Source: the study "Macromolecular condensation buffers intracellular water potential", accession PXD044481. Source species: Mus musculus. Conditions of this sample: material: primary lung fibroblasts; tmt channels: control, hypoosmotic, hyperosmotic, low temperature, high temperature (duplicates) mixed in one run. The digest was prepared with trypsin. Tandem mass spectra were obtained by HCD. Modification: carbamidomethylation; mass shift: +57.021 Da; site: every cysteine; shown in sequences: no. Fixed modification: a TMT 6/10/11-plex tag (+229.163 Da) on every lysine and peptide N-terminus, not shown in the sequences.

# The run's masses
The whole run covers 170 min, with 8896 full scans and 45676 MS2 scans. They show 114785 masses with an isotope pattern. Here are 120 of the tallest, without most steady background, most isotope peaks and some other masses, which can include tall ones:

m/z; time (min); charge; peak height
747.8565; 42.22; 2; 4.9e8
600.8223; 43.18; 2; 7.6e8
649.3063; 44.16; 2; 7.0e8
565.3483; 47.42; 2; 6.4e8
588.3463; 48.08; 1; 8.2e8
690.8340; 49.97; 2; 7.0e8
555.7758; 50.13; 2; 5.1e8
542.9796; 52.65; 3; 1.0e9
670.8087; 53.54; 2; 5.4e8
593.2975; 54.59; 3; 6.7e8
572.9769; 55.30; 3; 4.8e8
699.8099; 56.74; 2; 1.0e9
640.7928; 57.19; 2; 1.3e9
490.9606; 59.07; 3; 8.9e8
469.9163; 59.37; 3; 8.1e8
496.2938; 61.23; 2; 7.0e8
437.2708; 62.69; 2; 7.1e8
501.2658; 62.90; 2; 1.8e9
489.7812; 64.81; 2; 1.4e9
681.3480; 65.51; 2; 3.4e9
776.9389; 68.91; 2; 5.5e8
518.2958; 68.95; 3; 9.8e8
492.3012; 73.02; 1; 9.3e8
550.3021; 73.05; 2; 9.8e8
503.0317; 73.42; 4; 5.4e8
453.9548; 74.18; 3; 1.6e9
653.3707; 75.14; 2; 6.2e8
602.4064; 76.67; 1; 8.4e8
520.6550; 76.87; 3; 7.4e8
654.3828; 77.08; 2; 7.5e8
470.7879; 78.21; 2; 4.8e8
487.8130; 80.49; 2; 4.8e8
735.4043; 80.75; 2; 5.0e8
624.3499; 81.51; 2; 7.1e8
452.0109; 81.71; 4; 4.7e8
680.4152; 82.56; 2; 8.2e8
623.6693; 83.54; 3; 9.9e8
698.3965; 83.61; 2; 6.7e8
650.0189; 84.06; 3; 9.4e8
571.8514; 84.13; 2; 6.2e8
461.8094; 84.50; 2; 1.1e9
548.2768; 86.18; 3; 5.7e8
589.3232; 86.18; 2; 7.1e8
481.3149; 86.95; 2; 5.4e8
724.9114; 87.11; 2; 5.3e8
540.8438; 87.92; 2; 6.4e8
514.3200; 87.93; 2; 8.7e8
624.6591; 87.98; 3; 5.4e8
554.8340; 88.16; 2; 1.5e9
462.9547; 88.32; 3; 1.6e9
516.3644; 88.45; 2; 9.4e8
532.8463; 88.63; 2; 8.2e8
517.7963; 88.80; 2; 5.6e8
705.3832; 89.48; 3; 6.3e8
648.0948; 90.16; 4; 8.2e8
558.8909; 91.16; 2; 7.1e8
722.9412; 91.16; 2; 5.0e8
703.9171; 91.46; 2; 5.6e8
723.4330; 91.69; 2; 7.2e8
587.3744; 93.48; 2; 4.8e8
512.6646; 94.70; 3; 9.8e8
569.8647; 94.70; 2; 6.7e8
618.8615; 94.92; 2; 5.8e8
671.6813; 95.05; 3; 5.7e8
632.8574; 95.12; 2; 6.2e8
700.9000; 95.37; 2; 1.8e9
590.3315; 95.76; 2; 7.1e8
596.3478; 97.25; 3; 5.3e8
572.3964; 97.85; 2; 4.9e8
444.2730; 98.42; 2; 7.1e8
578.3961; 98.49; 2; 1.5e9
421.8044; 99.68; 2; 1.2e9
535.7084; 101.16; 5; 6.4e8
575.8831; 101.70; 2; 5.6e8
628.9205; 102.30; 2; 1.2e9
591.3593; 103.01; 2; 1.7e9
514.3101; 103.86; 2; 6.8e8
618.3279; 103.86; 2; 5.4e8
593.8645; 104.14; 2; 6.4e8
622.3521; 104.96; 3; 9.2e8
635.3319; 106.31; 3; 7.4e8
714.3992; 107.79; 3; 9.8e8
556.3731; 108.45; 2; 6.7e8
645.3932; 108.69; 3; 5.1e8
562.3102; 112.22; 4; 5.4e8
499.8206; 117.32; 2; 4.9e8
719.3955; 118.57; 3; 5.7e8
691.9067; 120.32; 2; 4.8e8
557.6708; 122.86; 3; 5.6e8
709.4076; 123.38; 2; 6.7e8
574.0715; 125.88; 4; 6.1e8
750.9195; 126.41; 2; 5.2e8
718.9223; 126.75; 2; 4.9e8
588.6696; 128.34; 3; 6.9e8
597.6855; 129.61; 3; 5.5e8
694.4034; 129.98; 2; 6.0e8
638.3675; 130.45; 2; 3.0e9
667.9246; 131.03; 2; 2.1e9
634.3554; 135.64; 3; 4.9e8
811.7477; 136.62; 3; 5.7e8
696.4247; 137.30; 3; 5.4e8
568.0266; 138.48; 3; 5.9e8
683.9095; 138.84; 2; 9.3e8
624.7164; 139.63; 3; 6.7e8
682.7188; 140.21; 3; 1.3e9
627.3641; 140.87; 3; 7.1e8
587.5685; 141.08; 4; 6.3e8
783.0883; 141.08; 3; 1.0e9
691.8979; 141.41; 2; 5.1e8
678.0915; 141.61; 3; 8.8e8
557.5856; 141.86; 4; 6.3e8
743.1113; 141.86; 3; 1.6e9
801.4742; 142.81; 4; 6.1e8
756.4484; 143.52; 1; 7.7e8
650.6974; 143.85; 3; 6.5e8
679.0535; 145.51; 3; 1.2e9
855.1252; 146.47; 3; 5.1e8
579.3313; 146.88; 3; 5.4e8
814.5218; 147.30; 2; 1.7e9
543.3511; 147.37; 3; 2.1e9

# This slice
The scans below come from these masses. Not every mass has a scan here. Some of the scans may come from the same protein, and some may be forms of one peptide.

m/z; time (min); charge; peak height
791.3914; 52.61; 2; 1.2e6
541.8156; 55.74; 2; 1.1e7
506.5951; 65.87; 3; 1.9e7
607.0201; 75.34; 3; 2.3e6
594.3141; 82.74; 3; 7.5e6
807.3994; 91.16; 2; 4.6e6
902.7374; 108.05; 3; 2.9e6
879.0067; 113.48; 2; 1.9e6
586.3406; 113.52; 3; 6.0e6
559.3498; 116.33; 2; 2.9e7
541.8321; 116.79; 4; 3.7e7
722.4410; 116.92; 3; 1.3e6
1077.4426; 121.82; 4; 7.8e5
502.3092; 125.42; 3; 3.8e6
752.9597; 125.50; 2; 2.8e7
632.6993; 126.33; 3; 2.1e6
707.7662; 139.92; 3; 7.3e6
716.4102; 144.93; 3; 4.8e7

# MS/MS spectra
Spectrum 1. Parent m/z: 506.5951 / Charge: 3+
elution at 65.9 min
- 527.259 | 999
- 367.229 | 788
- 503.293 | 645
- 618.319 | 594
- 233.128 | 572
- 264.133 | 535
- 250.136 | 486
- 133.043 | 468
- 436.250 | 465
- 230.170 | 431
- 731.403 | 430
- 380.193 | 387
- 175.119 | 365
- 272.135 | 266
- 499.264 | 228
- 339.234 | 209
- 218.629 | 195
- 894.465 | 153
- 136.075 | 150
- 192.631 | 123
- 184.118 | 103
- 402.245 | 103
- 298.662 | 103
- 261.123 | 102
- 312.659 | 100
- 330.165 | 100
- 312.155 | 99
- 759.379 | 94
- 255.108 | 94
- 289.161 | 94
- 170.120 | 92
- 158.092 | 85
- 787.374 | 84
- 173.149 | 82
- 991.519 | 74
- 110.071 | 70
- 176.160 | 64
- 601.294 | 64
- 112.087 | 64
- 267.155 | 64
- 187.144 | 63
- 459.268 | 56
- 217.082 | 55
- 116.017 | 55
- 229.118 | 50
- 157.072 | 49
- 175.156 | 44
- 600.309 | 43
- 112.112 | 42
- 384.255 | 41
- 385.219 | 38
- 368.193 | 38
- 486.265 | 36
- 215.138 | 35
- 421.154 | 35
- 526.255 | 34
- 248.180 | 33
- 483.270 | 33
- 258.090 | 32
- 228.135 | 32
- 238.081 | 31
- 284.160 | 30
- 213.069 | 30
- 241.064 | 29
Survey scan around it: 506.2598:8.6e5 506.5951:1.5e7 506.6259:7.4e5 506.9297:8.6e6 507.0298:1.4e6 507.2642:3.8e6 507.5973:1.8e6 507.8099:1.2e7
Assignment: HCPYLDTINR
Probability: 99%
From: Ubiquitin carboxyl-terminal hydrolase 39 (Usp39, Q3TIX9)
Annotation: y_1 at 175.119 | y_2 at 289.161 | y_3 at 402.245 | y_4 at 503.293 | y_5 at 618.319 | y_6 at 731.403 | y_7 at 894.465 | y_8 at 991.519 | b_1 at 367.229 | b_1++ at 184.118 | b_2 at 527.259 | b_2++ at 264.133 | b_3++ at 312.659 | b_4 at 787.374 | y_1-NH3 at 158.092 | y_2-NH3 at 272.135 | y_3-NH3 at 385.219 | y_4-NH3 at 486.265 | y_5-H2O at 600.309 | y_5-NH3 at 601.294 | a_1 at 339.234 | a_2 at 499.264 | a_4 at 759.379 | internal-TI-CO at 187.144 | internal-TI at 215.138 | internal-DT at 217.082 | internal-IN at 228.135 | internal-LD at 229.118 | internal-PY-CO at 233.128 | internal-CP at 258.090 | internal-PY at 261.123 | internal-LDT-H2O at 312.155 | internal-LDT at 330.165 | internal-CPY at 421.154 | Imm-H at 110.071 | Imm-R-NH3 at 112.087 | Imm-C(cam) at 133.043 | Imm-Y at 136.075 | intact tag at 230.170

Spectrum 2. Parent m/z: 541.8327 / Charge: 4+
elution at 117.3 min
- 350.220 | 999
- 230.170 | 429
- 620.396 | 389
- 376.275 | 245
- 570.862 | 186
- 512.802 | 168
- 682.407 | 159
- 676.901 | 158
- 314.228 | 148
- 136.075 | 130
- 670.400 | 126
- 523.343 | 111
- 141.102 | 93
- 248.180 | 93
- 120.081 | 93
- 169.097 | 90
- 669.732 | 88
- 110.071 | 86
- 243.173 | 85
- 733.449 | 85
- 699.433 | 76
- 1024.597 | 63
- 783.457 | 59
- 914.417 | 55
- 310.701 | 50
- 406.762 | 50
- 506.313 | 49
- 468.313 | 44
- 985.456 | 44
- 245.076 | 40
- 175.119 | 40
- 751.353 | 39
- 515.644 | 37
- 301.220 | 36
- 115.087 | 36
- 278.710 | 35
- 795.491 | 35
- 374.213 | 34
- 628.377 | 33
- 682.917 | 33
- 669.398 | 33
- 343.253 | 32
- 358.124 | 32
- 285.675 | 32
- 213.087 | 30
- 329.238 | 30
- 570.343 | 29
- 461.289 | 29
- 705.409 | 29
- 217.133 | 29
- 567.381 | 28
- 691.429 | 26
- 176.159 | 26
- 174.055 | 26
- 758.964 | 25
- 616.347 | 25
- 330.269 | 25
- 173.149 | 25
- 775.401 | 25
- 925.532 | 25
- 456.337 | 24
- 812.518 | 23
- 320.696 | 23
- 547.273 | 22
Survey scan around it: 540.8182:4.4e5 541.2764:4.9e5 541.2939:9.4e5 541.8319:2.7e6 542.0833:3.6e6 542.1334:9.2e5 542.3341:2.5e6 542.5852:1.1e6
Assignment: VRVDLPDKYPFK
Probability: 99%
From: Ubiquitin-conjugating enzyme E2 H (Ube2h, P62257)
Annotation: y_1 at 376.275 | y_2 at 523.343 | y_3 at 620.396 | y_3++ at 310.701 | y_4 at 783.457 | y_5++ at 570.862 | y_6++ at 628.377 | y_7++ at 676.901 | y_8++ at 733.449 | b_1 at 329.238 | b_2++ at 243.173 | b_4 at 699.433 | b_4++ at 350.220 | b_5 at 812.518 | b_5++ at 406.762 | b_7 at 1024.597 | b_7++ at 512.802 | b_8++ at 691.429 | b_8+++ at 461.289 | b_9+++ at 515.644 | y_2-NH3 at 506.313 | b_2-NH3 at 468.313 | b_3-NH3 at 567.381 | b_4-NH3 at 682.407 | b_5-NH3 at 795.491 | b_8-NH3++ at 682.917 | internal-PD at 213.087 | internal-PDK at 570.343 | Imm-F at 120.081 | Imm-Y at 136.075 | intact tag at 230.170

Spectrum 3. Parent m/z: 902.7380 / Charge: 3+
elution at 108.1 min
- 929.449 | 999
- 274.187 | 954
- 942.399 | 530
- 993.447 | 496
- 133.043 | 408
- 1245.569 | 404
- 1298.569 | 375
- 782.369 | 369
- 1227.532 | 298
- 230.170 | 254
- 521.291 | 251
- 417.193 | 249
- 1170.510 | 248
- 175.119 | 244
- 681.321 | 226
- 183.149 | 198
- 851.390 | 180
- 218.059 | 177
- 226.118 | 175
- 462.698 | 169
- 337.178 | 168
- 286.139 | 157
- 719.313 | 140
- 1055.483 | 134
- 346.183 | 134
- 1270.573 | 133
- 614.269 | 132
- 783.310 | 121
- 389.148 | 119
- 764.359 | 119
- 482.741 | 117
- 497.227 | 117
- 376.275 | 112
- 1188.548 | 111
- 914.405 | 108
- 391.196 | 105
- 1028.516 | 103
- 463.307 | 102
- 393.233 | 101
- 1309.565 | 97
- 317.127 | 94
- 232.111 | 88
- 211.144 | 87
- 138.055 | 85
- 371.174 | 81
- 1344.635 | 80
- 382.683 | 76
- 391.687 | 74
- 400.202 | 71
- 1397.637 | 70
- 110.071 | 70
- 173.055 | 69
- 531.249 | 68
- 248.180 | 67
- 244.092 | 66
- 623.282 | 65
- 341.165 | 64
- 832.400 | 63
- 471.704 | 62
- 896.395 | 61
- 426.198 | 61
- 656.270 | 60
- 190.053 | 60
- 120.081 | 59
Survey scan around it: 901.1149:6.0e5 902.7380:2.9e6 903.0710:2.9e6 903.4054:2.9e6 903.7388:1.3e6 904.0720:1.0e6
Assignment: YQCTCLDGAVGCVPLCSM[Oxidation]DVR
Probability: 99%
From: CCN family member 2 (Ccn2, P29268)
Annotation: y_1 at 175.119 | y_2 at 274.187 | y_5 at 623.282 | y_6 at 783.310 | y_7 at 896.395 | y_8 at 993.447 | y_8++ at 497.227 | y_11 at 1309.565 | b_1 at 393.233 | b_2 at 521.291 | b_3 at 681.321 | b_4 at 782.369 | b_5 at 942.399 | b_6 at 1055.483 | b_7 at 1170.510 | b_8 at 1227.532 | b_9 at 1298.569 | b_10 at 1397.637 | y_6-CH4SO at 719.313 | y_7-CH4SO at 832.400 | y_8-CH4SO at 929.449 | y_9-CH4SO at 1028.516 | y_10-CH4SO at 1188.548 | y_11-CH4SO at 1245.569 | y_12-CH4SO at 1344.635 | b_4-H2O at 764.359 | a_5 at 914.405 | a_9 at 1270.573 | internal-DG at 173.055 | internal-PL-CO at 183.149 | internal-PL at 211.144 | internal-GC at 218.059 | internal-DGA at 244.092 | internal-LDG at 286.139 | internal-VGC at 317.127 | internal-PLC at 371.174 | internal-CLD at 389.148 | Imm-C(cam) at 133.043 | intact tag at 230.170

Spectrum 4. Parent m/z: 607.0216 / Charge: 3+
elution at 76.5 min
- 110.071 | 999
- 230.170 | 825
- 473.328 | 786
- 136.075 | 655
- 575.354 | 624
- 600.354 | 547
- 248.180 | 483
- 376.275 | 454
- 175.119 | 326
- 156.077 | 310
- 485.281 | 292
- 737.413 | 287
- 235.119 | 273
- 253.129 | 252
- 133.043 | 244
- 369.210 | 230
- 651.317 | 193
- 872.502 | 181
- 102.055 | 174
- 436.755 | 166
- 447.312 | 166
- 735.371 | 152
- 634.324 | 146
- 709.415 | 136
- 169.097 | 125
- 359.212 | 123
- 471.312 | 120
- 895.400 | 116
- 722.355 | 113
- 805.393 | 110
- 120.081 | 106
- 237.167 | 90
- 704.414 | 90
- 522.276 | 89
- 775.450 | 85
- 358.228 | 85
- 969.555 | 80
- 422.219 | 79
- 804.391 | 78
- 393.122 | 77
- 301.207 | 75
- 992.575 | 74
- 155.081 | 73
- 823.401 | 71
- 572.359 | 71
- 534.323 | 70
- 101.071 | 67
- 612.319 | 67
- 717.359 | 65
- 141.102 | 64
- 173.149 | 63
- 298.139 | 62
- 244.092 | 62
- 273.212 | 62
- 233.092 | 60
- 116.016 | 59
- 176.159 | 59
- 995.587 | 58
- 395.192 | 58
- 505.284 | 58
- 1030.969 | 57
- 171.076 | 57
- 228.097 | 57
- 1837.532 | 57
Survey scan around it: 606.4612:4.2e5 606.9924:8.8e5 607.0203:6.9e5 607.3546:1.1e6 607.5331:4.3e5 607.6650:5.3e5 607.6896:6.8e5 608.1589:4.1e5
Assignment: AGLEHLPPAEQAK
Probability: 99%
From: Serine/Arginine-related protein 53 (Rsrc1, Q9DBU6)
Annotation: y_1 at 376.275 | y_2 at 447.312 | y_4 at 704.414 | y_5 at 775.450 | y_6 at 872.502 | y_6++ at 436.755 | y_7 at 969.555 | y_7++ at 485.281 | b_1 at 301.207 | b_2 at 358.228 | b_3 at 471.312 | b_4 at 600.354 | b_5 at 737.413 | b_5++ at 369.210 | a_1 at 273.212 | a_4 at 572.359 | a_5 at 709.415 | internal-PAE at 298.139 | internal-PPAE at 395.192 | Imm-Q at 101.071 | Imm-E at 102.055 | Imm-H at 110.071 | intact tag at 230.170

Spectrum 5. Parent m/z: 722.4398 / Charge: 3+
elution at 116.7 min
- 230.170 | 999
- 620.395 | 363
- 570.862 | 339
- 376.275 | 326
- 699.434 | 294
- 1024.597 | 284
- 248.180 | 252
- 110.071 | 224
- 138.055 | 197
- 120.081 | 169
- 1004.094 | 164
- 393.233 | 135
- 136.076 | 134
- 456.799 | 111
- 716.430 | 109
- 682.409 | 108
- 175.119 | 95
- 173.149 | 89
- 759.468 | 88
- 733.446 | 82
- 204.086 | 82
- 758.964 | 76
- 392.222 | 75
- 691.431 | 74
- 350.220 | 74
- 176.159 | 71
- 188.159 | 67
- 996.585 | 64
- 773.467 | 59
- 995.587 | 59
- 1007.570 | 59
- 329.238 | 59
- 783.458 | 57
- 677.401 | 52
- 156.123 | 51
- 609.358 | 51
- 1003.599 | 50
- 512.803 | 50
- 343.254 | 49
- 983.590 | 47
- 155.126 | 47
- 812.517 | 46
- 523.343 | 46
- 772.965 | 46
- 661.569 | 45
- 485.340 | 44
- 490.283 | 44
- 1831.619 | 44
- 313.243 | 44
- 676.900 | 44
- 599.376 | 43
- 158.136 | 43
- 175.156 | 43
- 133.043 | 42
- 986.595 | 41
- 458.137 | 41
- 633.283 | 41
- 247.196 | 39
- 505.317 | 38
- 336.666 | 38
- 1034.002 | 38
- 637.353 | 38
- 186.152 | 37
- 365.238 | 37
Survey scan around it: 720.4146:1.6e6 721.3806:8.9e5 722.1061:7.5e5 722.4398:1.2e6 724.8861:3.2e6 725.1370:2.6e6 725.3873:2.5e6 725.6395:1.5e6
Assignment: VRVDLPDKYPFK isolated at M+1
Probability: 99%
From: Ubiquitin-conjugating enzyme E2 H (Ube2h, P62257)
Annotation: y_1 at 376.275 | y_2 at 523.343 | y_3 at 620.395 | y_4 at 783.458 | y_5++ at 570.862 | y_7++ at 676.900 | y_8++ at 733.446 | b_1 at 329.238 | b_2 at 485.340 | b_4 at 699.434 | b_4++ at 350.220 | b_5 at 812.517 | b_7 at 1024.597 | b_7++ at 512.803 | b_8++ at 691.431 | b_9++ at 772.965 | b_4-NH3 at 682.409 | b_7-NH3 at 1007.570 | precursor-NH3+++ at 716.430 | Imm-F at 120.081 | Imm-Y at 136.076 | intact tag at 230.170 | y_7++ isotope at 677.401 | b_9++ isotope at 773.467

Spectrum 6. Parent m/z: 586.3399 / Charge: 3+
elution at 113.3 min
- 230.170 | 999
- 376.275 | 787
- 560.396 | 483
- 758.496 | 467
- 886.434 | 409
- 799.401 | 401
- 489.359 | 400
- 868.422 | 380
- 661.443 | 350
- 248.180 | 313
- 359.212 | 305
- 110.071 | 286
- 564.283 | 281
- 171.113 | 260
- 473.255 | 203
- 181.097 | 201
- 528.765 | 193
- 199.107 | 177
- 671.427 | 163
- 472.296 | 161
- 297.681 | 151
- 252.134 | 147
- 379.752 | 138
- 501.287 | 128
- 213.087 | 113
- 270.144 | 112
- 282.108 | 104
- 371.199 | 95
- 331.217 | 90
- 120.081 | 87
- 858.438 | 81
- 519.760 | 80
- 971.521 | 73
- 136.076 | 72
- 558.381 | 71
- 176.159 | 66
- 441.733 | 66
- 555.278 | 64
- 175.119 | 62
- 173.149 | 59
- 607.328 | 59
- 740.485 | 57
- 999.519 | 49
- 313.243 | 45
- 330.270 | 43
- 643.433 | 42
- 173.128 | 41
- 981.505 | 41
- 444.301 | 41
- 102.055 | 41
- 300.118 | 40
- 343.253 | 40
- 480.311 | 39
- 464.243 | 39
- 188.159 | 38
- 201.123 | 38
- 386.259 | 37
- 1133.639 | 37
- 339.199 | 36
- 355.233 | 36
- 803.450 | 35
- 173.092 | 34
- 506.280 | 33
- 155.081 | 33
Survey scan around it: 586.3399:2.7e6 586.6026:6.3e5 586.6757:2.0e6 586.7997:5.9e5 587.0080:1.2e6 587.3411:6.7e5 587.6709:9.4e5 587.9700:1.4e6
Assignment: EIDPDSIPTAIK
Probability: 99%
From: Serine/Arginine-related protein 53 (Rsrc1, Q9DBU6)
Annotation: y_1 at 376.275 | y_2 at 489.359 | y_3 at 560.396 | y_4 at 661.443 | y_5 at 758.496 | y_5++ at 379.752 | b_1 at 359.212 | b_2 at 472.296 | b_5 at 799.401 | b_6 at 886.434 | b_7 at 999.519 | y_4-H2O at 643.433 | y_5-H2O at 740.485 | b_6-H2O at 868.422 | b_7-H2O at 981.505 | a_1 at 331.217 | a_2 at 444.301 | a_6 at 858.438 | a_7 at 971.521 | internal-TA-H2O at 155.081 | internal-PT-CO at 171.113 | internal-TA at 173.092 | internal-SI-CO at 173.128 | internal-PT-H2O at 181.097 | internal-PT at 199.107 | internal-SI at 201.123 | internal-DP at 213.087 | internal-PTA-H2O at 252.134 | internal-PTA at 270.144 | internal-PDS-H2O at 282.108 | internal-PDS at 300.118 | Imm-E at 102.055 | intact tag at 230.170

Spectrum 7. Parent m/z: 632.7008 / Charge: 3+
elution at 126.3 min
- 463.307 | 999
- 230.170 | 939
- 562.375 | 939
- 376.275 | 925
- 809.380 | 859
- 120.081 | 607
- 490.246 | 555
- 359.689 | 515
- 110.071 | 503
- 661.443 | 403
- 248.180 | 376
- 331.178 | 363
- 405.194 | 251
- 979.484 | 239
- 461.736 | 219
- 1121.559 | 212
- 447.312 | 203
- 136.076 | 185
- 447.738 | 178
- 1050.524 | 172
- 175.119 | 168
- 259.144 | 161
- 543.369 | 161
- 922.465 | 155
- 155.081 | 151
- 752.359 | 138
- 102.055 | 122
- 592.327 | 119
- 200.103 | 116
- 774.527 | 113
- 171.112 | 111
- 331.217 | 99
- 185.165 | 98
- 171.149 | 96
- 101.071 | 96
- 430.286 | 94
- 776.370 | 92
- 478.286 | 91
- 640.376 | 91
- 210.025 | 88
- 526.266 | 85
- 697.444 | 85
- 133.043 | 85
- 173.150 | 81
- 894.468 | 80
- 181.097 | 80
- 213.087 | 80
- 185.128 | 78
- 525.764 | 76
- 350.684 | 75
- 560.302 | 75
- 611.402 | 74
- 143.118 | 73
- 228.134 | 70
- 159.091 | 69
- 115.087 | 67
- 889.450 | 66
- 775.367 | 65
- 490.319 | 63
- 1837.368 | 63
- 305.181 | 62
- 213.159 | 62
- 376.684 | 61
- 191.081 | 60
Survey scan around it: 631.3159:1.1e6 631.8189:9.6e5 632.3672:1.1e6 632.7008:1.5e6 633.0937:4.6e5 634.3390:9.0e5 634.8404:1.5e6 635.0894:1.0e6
Assignment: TFNCGIGAALVVSK isolated at M+1
Probability: 99%
From: Trifunctional purine biosynthetic protein adenosine-3 (Gart, Q64737)
Annotation: y_1 at 376.275 | y_2 at 463.307 | y_3 at 562.375 | y_4 at 661.443 | y_5 at 774.527 | b_1 at 331.217 | b_2 at 478.286 | b_3 at 592.327 | b_4 at 752.359 | b_5 at 809.380 | b_6 at 922.465 | b_7 at 979.484 | b_8 at 1050.524 | b_9 at 1121.559 | a_6 at 894.468 | internal-GI-CO at 143.118 | internal-GI at 171.112 | internal-AL at 185.128 | internal-LV-CO at 185.165 | internal-GAA at 200.103 | internal-LV at 213.159 | internal-GIG at 228.134 | Imm-F at 120.081 | Imm-C(cam) at 133.043 | intact tag at 230.170

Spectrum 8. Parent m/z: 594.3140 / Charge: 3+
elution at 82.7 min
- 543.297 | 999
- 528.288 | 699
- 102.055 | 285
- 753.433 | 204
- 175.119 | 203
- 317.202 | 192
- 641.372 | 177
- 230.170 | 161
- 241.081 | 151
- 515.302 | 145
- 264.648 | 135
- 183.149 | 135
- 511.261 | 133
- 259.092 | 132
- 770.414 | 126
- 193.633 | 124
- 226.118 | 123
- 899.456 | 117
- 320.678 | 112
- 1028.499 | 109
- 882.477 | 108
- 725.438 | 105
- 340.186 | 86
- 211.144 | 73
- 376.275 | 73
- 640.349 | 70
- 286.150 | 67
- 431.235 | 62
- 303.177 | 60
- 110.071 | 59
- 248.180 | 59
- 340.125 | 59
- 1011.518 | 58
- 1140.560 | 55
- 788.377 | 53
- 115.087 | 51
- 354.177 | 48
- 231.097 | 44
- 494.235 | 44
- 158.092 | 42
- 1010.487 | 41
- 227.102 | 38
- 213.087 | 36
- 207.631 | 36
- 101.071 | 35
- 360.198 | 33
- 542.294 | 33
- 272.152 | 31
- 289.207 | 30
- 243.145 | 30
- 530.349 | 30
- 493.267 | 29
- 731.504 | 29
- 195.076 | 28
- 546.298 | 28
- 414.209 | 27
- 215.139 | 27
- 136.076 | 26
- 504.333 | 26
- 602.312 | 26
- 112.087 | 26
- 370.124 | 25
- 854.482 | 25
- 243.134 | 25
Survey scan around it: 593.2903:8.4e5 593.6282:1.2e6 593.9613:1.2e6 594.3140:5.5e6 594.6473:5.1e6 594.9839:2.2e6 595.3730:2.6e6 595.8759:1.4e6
Assignment: SPEPLEEELPQQR
Probability: 99%
From: Large ribosomal subunit protein uL23m (Mrpl23, O35972)
Annotation: y_1 at 175.119 | y_2 at 303.177 | y_3 at 431.235 | y_4 at 528.288 | y_4++ at 264.648 | y_5 at 641.372 | y_6 at 770.414 | y_7 at 899.456 | y_8 at 1028.499 | b_1 at 317.202 | b_3 at 543.297 | b_4 at 640.349 | b_5 at 753.433 | b_6 at 882.477 | b_7 at 1011.518 | b_8 at 1140.560 | y_1-NH3 at 158.092 | y_2-NH3 at 286.150 | y_3-NH3 at 414.209 | y_4-NH3 at 511.261 | y_8-H2O at 1010.487 | a_1 at 289.207 | a_3 at 515.302 | a_5 at 725.438 | a_6 at 854.482 | internal-PL-CO at 183.149 | internal-PL at 211.144 | internal-LE-CO at 215.139 | internal-PQ at 226.118 | internal-PE at 227.102 | internal-EE-CO at 231.097 | internal-EE-H2O at 241.081 | internal-LE at 243.134 | internal-EE at 259.092 | internal-EPL at 340.186 | internal-PQQ at 354.177 | Imm-Q at 101.071 | Imm-E at 102.055 | Imm-R-NH3 at 112.087 | intact tag at 230.170

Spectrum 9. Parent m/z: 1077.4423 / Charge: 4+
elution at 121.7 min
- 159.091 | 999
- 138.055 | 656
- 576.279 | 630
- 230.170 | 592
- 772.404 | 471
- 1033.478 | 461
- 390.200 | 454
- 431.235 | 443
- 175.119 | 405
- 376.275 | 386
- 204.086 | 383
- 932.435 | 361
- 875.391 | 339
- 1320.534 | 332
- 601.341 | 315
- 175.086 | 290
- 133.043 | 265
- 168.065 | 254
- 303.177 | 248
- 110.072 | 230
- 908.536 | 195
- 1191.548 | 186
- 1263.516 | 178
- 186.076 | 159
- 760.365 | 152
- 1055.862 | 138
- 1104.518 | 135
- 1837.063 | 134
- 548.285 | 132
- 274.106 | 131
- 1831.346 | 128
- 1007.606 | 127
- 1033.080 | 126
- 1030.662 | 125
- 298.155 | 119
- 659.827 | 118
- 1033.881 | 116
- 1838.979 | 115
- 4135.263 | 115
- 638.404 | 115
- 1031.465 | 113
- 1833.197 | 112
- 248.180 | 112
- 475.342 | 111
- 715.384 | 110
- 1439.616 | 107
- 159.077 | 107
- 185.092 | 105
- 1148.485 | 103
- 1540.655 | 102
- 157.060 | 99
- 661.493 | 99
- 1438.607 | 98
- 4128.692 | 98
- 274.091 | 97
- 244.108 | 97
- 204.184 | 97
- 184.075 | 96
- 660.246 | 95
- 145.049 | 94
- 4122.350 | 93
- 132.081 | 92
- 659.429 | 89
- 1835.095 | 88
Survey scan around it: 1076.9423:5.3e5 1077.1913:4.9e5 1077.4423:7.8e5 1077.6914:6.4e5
Assignment: none found

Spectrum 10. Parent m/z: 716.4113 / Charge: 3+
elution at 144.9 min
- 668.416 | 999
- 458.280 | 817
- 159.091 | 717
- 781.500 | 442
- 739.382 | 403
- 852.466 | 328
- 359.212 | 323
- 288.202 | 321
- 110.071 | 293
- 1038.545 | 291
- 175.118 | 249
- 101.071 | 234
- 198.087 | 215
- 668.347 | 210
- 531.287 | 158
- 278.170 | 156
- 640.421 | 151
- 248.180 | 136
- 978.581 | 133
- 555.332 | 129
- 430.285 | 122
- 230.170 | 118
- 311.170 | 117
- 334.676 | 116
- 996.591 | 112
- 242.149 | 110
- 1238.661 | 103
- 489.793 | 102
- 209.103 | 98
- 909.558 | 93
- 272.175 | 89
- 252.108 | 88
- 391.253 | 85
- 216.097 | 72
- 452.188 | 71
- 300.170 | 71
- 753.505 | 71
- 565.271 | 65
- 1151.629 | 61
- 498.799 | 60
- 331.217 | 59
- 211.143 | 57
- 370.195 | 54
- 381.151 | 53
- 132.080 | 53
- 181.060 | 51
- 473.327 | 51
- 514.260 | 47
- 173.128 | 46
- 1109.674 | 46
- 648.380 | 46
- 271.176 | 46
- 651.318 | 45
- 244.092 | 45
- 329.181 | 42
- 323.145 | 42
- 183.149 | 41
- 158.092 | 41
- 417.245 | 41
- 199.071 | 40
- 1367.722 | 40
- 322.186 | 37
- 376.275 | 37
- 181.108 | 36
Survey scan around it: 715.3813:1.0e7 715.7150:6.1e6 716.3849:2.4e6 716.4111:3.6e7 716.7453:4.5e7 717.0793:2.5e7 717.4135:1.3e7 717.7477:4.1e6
Assignment: EVPLLQSLWLAHNEIR
Probability: 99%
From: Immunoglobulin superfamily containing leucine-rich repeat protein (Islr, Q6GU68)
Annotation: y_1 at 175.118 | y_2 at 288.202 | y_3 at 417.245 | y_4 at 531.287 | y_5 at 668.347 | y_5++ at 334.676 | y_6 at 739.382 | y_6++ at 370.195 | y_7 at 852.466 | y_8 at 1038.545 | y_9 at 1151.629 | y_10 at 1238.661 | b_1 at 359.212 | b_2 at 458.280 | b_3 at 555.332 | b_4 at 668.416 | b_5 at 781.500 | b_6 at 909.558 | b_7 at 996.591 | b_8 at 1109.674 | y_1-NH3 at 158.092 | y_2-NH3 at 271.176 | y_4-NH3 at 514.260 | y_5-NH3 at 651.318 | b_7-H2O at 978.581 | a_1 at 331.217 | a_2 at 430.285 | a_4 at 640.421 | a_5 at 753.505 | internal-AH-CO at 181.108 | internal-PL-CO at 183.149 | internal-QS-H2O at 198.087 | internal-AH at 209.103 | internal-PL at 211.143 | internal-QS at 216.097 | internal-LQ at 242.149 | internal-NE at 244.092 | internal-HN at 252.108 | internal-LW-CO at 272.175 | internal-LW at 300.170 | internal-LQS-H2O at 311.170 | internal-LAH at 322.186 | internal-AHN at 323.145 | internal-LQS at 329.181 | internal-HNE at 381.151 | internal-AHNE at 452.188 | Imm-Q at 101.071 | Imm-H at 110.071 | Imm-W at 159.091 | intact tag at 230.170

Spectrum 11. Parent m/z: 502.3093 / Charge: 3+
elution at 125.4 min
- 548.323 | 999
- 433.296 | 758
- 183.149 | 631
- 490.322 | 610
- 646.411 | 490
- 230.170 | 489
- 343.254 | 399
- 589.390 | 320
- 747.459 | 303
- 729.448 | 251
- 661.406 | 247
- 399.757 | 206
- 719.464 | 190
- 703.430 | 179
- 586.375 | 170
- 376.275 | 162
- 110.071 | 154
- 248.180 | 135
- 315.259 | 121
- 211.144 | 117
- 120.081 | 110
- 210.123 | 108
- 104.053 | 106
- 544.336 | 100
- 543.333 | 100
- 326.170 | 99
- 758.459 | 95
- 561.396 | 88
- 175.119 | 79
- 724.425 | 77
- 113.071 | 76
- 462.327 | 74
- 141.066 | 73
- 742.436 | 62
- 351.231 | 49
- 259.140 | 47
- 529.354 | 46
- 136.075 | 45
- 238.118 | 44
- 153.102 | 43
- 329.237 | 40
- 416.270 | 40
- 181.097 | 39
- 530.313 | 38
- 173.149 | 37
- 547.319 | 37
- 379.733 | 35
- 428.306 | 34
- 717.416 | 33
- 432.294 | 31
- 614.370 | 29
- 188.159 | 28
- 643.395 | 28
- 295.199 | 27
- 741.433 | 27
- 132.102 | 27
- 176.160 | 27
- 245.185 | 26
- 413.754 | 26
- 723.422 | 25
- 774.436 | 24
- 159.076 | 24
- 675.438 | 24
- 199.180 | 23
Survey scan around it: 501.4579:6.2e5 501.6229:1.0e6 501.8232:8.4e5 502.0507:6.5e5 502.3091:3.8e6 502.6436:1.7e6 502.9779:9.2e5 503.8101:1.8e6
Assignment: LFVGTPIDGK
Probability: 99%
From: Plexin-A1 (Plxna1, P70206)
Annotation: y_1 at 376.275 | y_2 at 433.296 | y_3 at 548.323 | y_4 at 661.406 | y_5 at 758.459 | y_5++ at 379.733 | b_1 at 343.254 | b_2 at 490.322 | b_3 at 589.390 | b_4 at 646.411 | b_5 at 747.459 | y_2-NH3 at 416.270 | y_3-H2O at 530.313 | y_4-H2O at 643.395 | y_5-NH3 at 741.433 | b_5-H2O at 729.448 | a_1 at 315.259 | a_2 at 462.327 | a_3 at 561.396 | a_5 at 719.464 | internal-GT-H2O at 141.066 | internal-GT at 159.076 | internal-PI-CO at 183.149 | internal-PI at 211.144 | internal-PID at 326.170 | Imm-F at 120.081 | intact tag at 230.170

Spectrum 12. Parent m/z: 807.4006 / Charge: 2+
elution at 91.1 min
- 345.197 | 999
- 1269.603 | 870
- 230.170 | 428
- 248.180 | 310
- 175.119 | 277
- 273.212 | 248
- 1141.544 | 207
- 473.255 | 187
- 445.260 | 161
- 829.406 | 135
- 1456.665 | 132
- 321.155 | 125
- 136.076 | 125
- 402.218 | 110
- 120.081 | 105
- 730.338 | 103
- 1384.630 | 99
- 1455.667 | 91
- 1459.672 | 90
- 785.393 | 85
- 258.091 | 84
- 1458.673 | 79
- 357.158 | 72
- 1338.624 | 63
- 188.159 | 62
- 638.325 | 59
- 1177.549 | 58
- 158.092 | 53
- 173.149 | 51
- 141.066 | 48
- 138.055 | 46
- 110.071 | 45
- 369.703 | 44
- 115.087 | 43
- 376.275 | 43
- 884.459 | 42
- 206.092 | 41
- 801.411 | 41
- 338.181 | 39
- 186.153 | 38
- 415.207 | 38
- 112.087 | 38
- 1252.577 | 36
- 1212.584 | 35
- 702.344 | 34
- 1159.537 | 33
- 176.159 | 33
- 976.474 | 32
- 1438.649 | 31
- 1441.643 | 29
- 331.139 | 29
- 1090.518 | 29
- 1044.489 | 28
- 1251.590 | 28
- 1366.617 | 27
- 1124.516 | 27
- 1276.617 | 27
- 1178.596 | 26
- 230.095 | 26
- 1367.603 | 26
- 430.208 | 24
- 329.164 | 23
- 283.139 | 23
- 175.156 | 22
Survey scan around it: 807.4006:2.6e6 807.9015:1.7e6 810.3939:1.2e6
Assignment: DGAPCVFGGSVYR
Probability: 99%
From: CCN family member 2 (Ccn2, P29268)
Annotation: y_1 at 175.119 | y_2 at 338.181 | y_6 at 638.325 | y_7 at 785.393 | y_8 at 884.459 | y_9 at 1044.489 | y_10 at 1141.544 | y_11 at 1212.584 | y_12 at 1269.603 | b_1 at 345.197 | b_2 at 402.218 | b_3 at 473.255 | b_5 at 730.338 | b_6 at 829.406 | b_7 at 976.474 | b_9 at 1090.518 | b_10 at 1177.549 | b_11 at 1276.617 | y_1-NH3 at 158.092 | y_2-NH3 at 321.155 | y_10-NH3 at 1124.516 | y_12-H2O at 1251.590 | y_12-NH3 at 1252.577 | b_10-H2O at 1159.537 | a_3 at 445.260 | a_5 at 702.344 | a_6 at 801.411 | internal-PC-CO at 230.095 | internal-PC at 258.091 | internal-PCV at 357.158 | Imm-R-NH3 at 112.087 | Imm-F at 120.081 | Imm-Y at 136.076 | intact tag at 230.170

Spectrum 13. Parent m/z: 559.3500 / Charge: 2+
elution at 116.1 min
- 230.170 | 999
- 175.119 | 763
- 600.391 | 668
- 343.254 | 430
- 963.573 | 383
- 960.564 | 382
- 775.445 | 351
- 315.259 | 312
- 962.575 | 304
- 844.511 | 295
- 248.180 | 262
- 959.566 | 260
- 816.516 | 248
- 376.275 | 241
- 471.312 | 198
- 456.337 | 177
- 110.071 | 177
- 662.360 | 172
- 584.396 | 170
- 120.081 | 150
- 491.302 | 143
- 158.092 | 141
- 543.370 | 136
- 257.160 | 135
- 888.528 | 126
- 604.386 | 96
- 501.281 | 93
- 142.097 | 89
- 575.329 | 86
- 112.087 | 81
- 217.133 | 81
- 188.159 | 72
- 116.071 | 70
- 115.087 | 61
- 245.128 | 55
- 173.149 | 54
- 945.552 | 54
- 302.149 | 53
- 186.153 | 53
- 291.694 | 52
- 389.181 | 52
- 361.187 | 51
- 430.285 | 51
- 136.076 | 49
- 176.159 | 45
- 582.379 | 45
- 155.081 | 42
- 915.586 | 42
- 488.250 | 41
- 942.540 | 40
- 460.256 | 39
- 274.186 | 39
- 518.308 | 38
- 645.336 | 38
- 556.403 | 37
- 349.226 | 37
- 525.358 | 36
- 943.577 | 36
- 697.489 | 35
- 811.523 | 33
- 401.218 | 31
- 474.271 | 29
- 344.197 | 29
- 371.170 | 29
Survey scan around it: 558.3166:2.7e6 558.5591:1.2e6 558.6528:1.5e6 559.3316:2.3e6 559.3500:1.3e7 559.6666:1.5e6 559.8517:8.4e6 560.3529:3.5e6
Assignment: ILSGPFVR
Probability: 99%
From: Trifunctional purine biosynthetic protein adenosine-3 (Gart, Q64737)
Annotation: y_1 at 175.119 | y_2 at 274.186 | y_4 at 518.308 | y_5 at 575.329 | y_6 at 662.360 | y_7 at 775.445 | b_1 at 343.254 | b_2 at 456.337 | b_3 at 543.370 | b_4 at 600.391 | b_6 at 844.511 | b_7 at 943.577 | y_1-NH3 at 158.092 | y_2-NH3 at 257.160 | y_4-NH3 at 501.281 | y_6-NH3 at 645.336 | b_3-H2O at 525.358 | b_4-H2O at 582.379 | a_1 at 315.259 | a_6 at 816.516 | a_7 at 915.586 | internal-GP at 155.081 | internal-PF-CO at 217.133 | internal-PF at 245.128 | internal-GPF at 302.149 | internal-PFV at 344.197 | internal-SGPF at 389.181 | internal-GPFV at 401.218 | Imm-R-NH3 at 112.087 | Imm-F at 120.081 | intact tag at 230.170

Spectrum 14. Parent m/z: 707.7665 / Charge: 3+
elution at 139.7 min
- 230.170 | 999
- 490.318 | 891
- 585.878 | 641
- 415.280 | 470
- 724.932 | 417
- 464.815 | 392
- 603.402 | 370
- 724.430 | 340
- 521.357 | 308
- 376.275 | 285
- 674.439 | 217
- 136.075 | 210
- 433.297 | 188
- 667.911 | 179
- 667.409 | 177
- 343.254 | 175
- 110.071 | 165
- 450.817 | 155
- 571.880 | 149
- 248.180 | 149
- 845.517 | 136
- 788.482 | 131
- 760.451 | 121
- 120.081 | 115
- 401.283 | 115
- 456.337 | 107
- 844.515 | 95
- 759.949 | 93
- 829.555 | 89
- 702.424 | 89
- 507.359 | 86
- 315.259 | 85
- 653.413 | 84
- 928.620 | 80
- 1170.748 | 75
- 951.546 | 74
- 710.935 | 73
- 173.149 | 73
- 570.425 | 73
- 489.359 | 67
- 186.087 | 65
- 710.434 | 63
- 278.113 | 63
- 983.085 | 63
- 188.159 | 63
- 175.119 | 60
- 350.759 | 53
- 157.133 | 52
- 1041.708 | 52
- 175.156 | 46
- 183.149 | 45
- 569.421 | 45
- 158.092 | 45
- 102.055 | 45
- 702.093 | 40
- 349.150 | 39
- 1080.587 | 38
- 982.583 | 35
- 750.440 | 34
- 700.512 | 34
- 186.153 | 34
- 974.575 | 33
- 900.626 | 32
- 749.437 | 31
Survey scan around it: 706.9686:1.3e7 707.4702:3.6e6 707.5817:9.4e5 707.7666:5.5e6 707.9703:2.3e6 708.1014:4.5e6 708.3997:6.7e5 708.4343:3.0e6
Assignment: LKEVLEYNALGGK
Probability: 99%
From: Farnesyl pyrophosphate synthase (Fdps, Q920E5)
Annotation: y_1 at 376.275 | y_2 at 433.297 | y_3 at 490.318 | y_4 at 603.402 | y_5 at 674.439 | y_6 at 788.482 | y_7 at 951.546 | y_8 at 1080.587 | b_1 at 343.254 | b_2 at 700.512 | b_2++ at 350.759 | b_3 at 829.555 | b_3++ at 415.280 | b_4 at 928.620 | b_4++ at 464.815 | b_5 at 1041.708 | b_5++ at 521.357 | b_6 at 1170.748 | b_6++ at 585.878 | b_7++ at 667.409 | b_8++ at 724.430 | b_9++ at 759.949 | a_1 at 315.259 | a_4 at 900.626 | precursor-NH3+++ at 702.093 | internal-NA-CO at 158.092 | internal-NA at 186.087 | internal-YN at 278.113 | internal-YNA at 349.150 | Imm-E at 102.055 | Imm-Y at 136.075 | intact tag at 230.170 | b_7++ isotope at 667.911 | precursor-NH3+++ isotope at 702.424 | b_8++ isotope at 724.932 | b_9++ isotope at 760.451

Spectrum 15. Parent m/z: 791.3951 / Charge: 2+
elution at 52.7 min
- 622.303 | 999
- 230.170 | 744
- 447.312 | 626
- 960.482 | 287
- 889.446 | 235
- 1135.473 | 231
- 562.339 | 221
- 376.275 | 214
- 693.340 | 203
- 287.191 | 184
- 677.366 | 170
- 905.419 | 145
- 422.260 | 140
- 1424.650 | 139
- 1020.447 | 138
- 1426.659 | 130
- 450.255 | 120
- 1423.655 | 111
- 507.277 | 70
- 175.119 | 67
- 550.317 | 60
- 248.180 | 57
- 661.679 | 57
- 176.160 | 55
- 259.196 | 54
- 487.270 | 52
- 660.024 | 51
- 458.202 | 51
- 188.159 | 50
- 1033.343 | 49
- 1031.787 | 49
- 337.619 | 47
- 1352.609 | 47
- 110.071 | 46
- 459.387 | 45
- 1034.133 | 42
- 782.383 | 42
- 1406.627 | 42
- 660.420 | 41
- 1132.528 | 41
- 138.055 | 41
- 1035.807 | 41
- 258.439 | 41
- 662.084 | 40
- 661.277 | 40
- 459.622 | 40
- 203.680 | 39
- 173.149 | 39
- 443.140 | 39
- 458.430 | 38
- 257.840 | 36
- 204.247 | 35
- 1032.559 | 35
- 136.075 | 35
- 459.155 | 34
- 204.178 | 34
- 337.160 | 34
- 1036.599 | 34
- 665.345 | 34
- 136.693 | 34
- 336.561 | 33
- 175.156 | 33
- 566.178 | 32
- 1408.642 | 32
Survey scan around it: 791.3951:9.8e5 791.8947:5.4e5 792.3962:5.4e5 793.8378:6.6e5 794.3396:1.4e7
Assignment: GYGDAPDDDAK
Probability: 99%
From: DNA helicase B (Helb, Q6NVF4)
Annotation: y_1 at 376.275 | y_2 at 447.312 | y_3 at 562.339 | y_4 at 677.366 | y_6 at 889.446 | y_7 at 960.482 | y_9 at 1132.528 | b_1 at 287.191 | b_2 at 450.255 | b_3 at 507.277 | b_4 at 622.303 | b_5 at 693.340 | b_7 at 905.419 | b_8 at 1020.447 | b_9 at 1135.473 | a_1 at 259.196 | a_2 at 422.260 | a_5 at 665.345 | precursor-H2O++ at 782.383 | internal-PDDD at 443.140 | Imm-Y at 136.075 | intact tag at 230.170

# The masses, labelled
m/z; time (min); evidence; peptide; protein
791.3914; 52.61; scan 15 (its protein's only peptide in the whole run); GYGDAPDDDAK; Helb (rests on one peptide)
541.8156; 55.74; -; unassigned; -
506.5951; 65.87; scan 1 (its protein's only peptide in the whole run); HCPYLDTINR; Usp39 (rests on one peptide)
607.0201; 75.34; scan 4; AGLEHLPPAEQAK; Rsrc1
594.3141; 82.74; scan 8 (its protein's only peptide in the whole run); SPEPLEEELPQQR; Mrpl23 (rests on one peptide)
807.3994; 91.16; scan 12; DGAPCVFGGSVYR; Ccn2
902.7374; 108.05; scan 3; YQCTCLDGAVGCVPLCSM[Oxidation]DVR; Ccn2
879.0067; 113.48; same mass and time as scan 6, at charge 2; EIDPDSIPTAIK; Rsrc1
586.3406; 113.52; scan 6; EIDPDSIPTAIK; Rsrc1
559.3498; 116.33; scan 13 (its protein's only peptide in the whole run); ILSGPFVR; Gart (rests on one peptide)
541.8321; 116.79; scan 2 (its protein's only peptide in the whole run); VRVDLPDKYPFK; Ube2h (rests on one peptide)
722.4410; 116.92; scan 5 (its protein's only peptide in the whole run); VRVDLPDKYPFK isolated at M+1; Ube2h (rests on one peptide)
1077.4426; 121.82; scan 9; unassigned; -
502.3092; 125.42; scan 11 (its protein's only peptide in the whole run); LFVGTPIDGK; Plxna1 (rests on one peptide)
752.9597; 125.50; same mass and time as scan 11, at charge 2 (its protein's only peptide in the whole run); LFVGTPIDGK; Plxna1 (rests on one peptide)
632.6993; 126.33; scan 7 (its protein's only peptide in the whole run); TFNCGIGAALVVSK isolated at M+1; Gart (rests on one peptide)
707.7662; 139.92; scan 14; LKEVLEYNALGGK; Fdps
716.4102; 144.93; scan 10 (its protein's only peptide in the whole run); EVPLLQSLWLAHNEIR; Islr (rests on one peptide)

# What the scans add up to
- Scans 3 and 12: 2 peptides of CCN family member 2 (Ccn2, P29268). These scans cover residues 98-110 and 121-141 of its 348 residues.
- Scans 4 and 6: 2 peptides of Serine/Arginine-related protein 53 (Rsrc1, Q9DBU6). These scans cover residues 172-184 and 282-293 of its 334 residues.
- Scans 7 and 13: 2 peptides of Trifunctional purine biosynthetic protein adenosine-3 (Gart, Q64737). These scans cover residues 730-743 and 898-905 of its 1010 residues.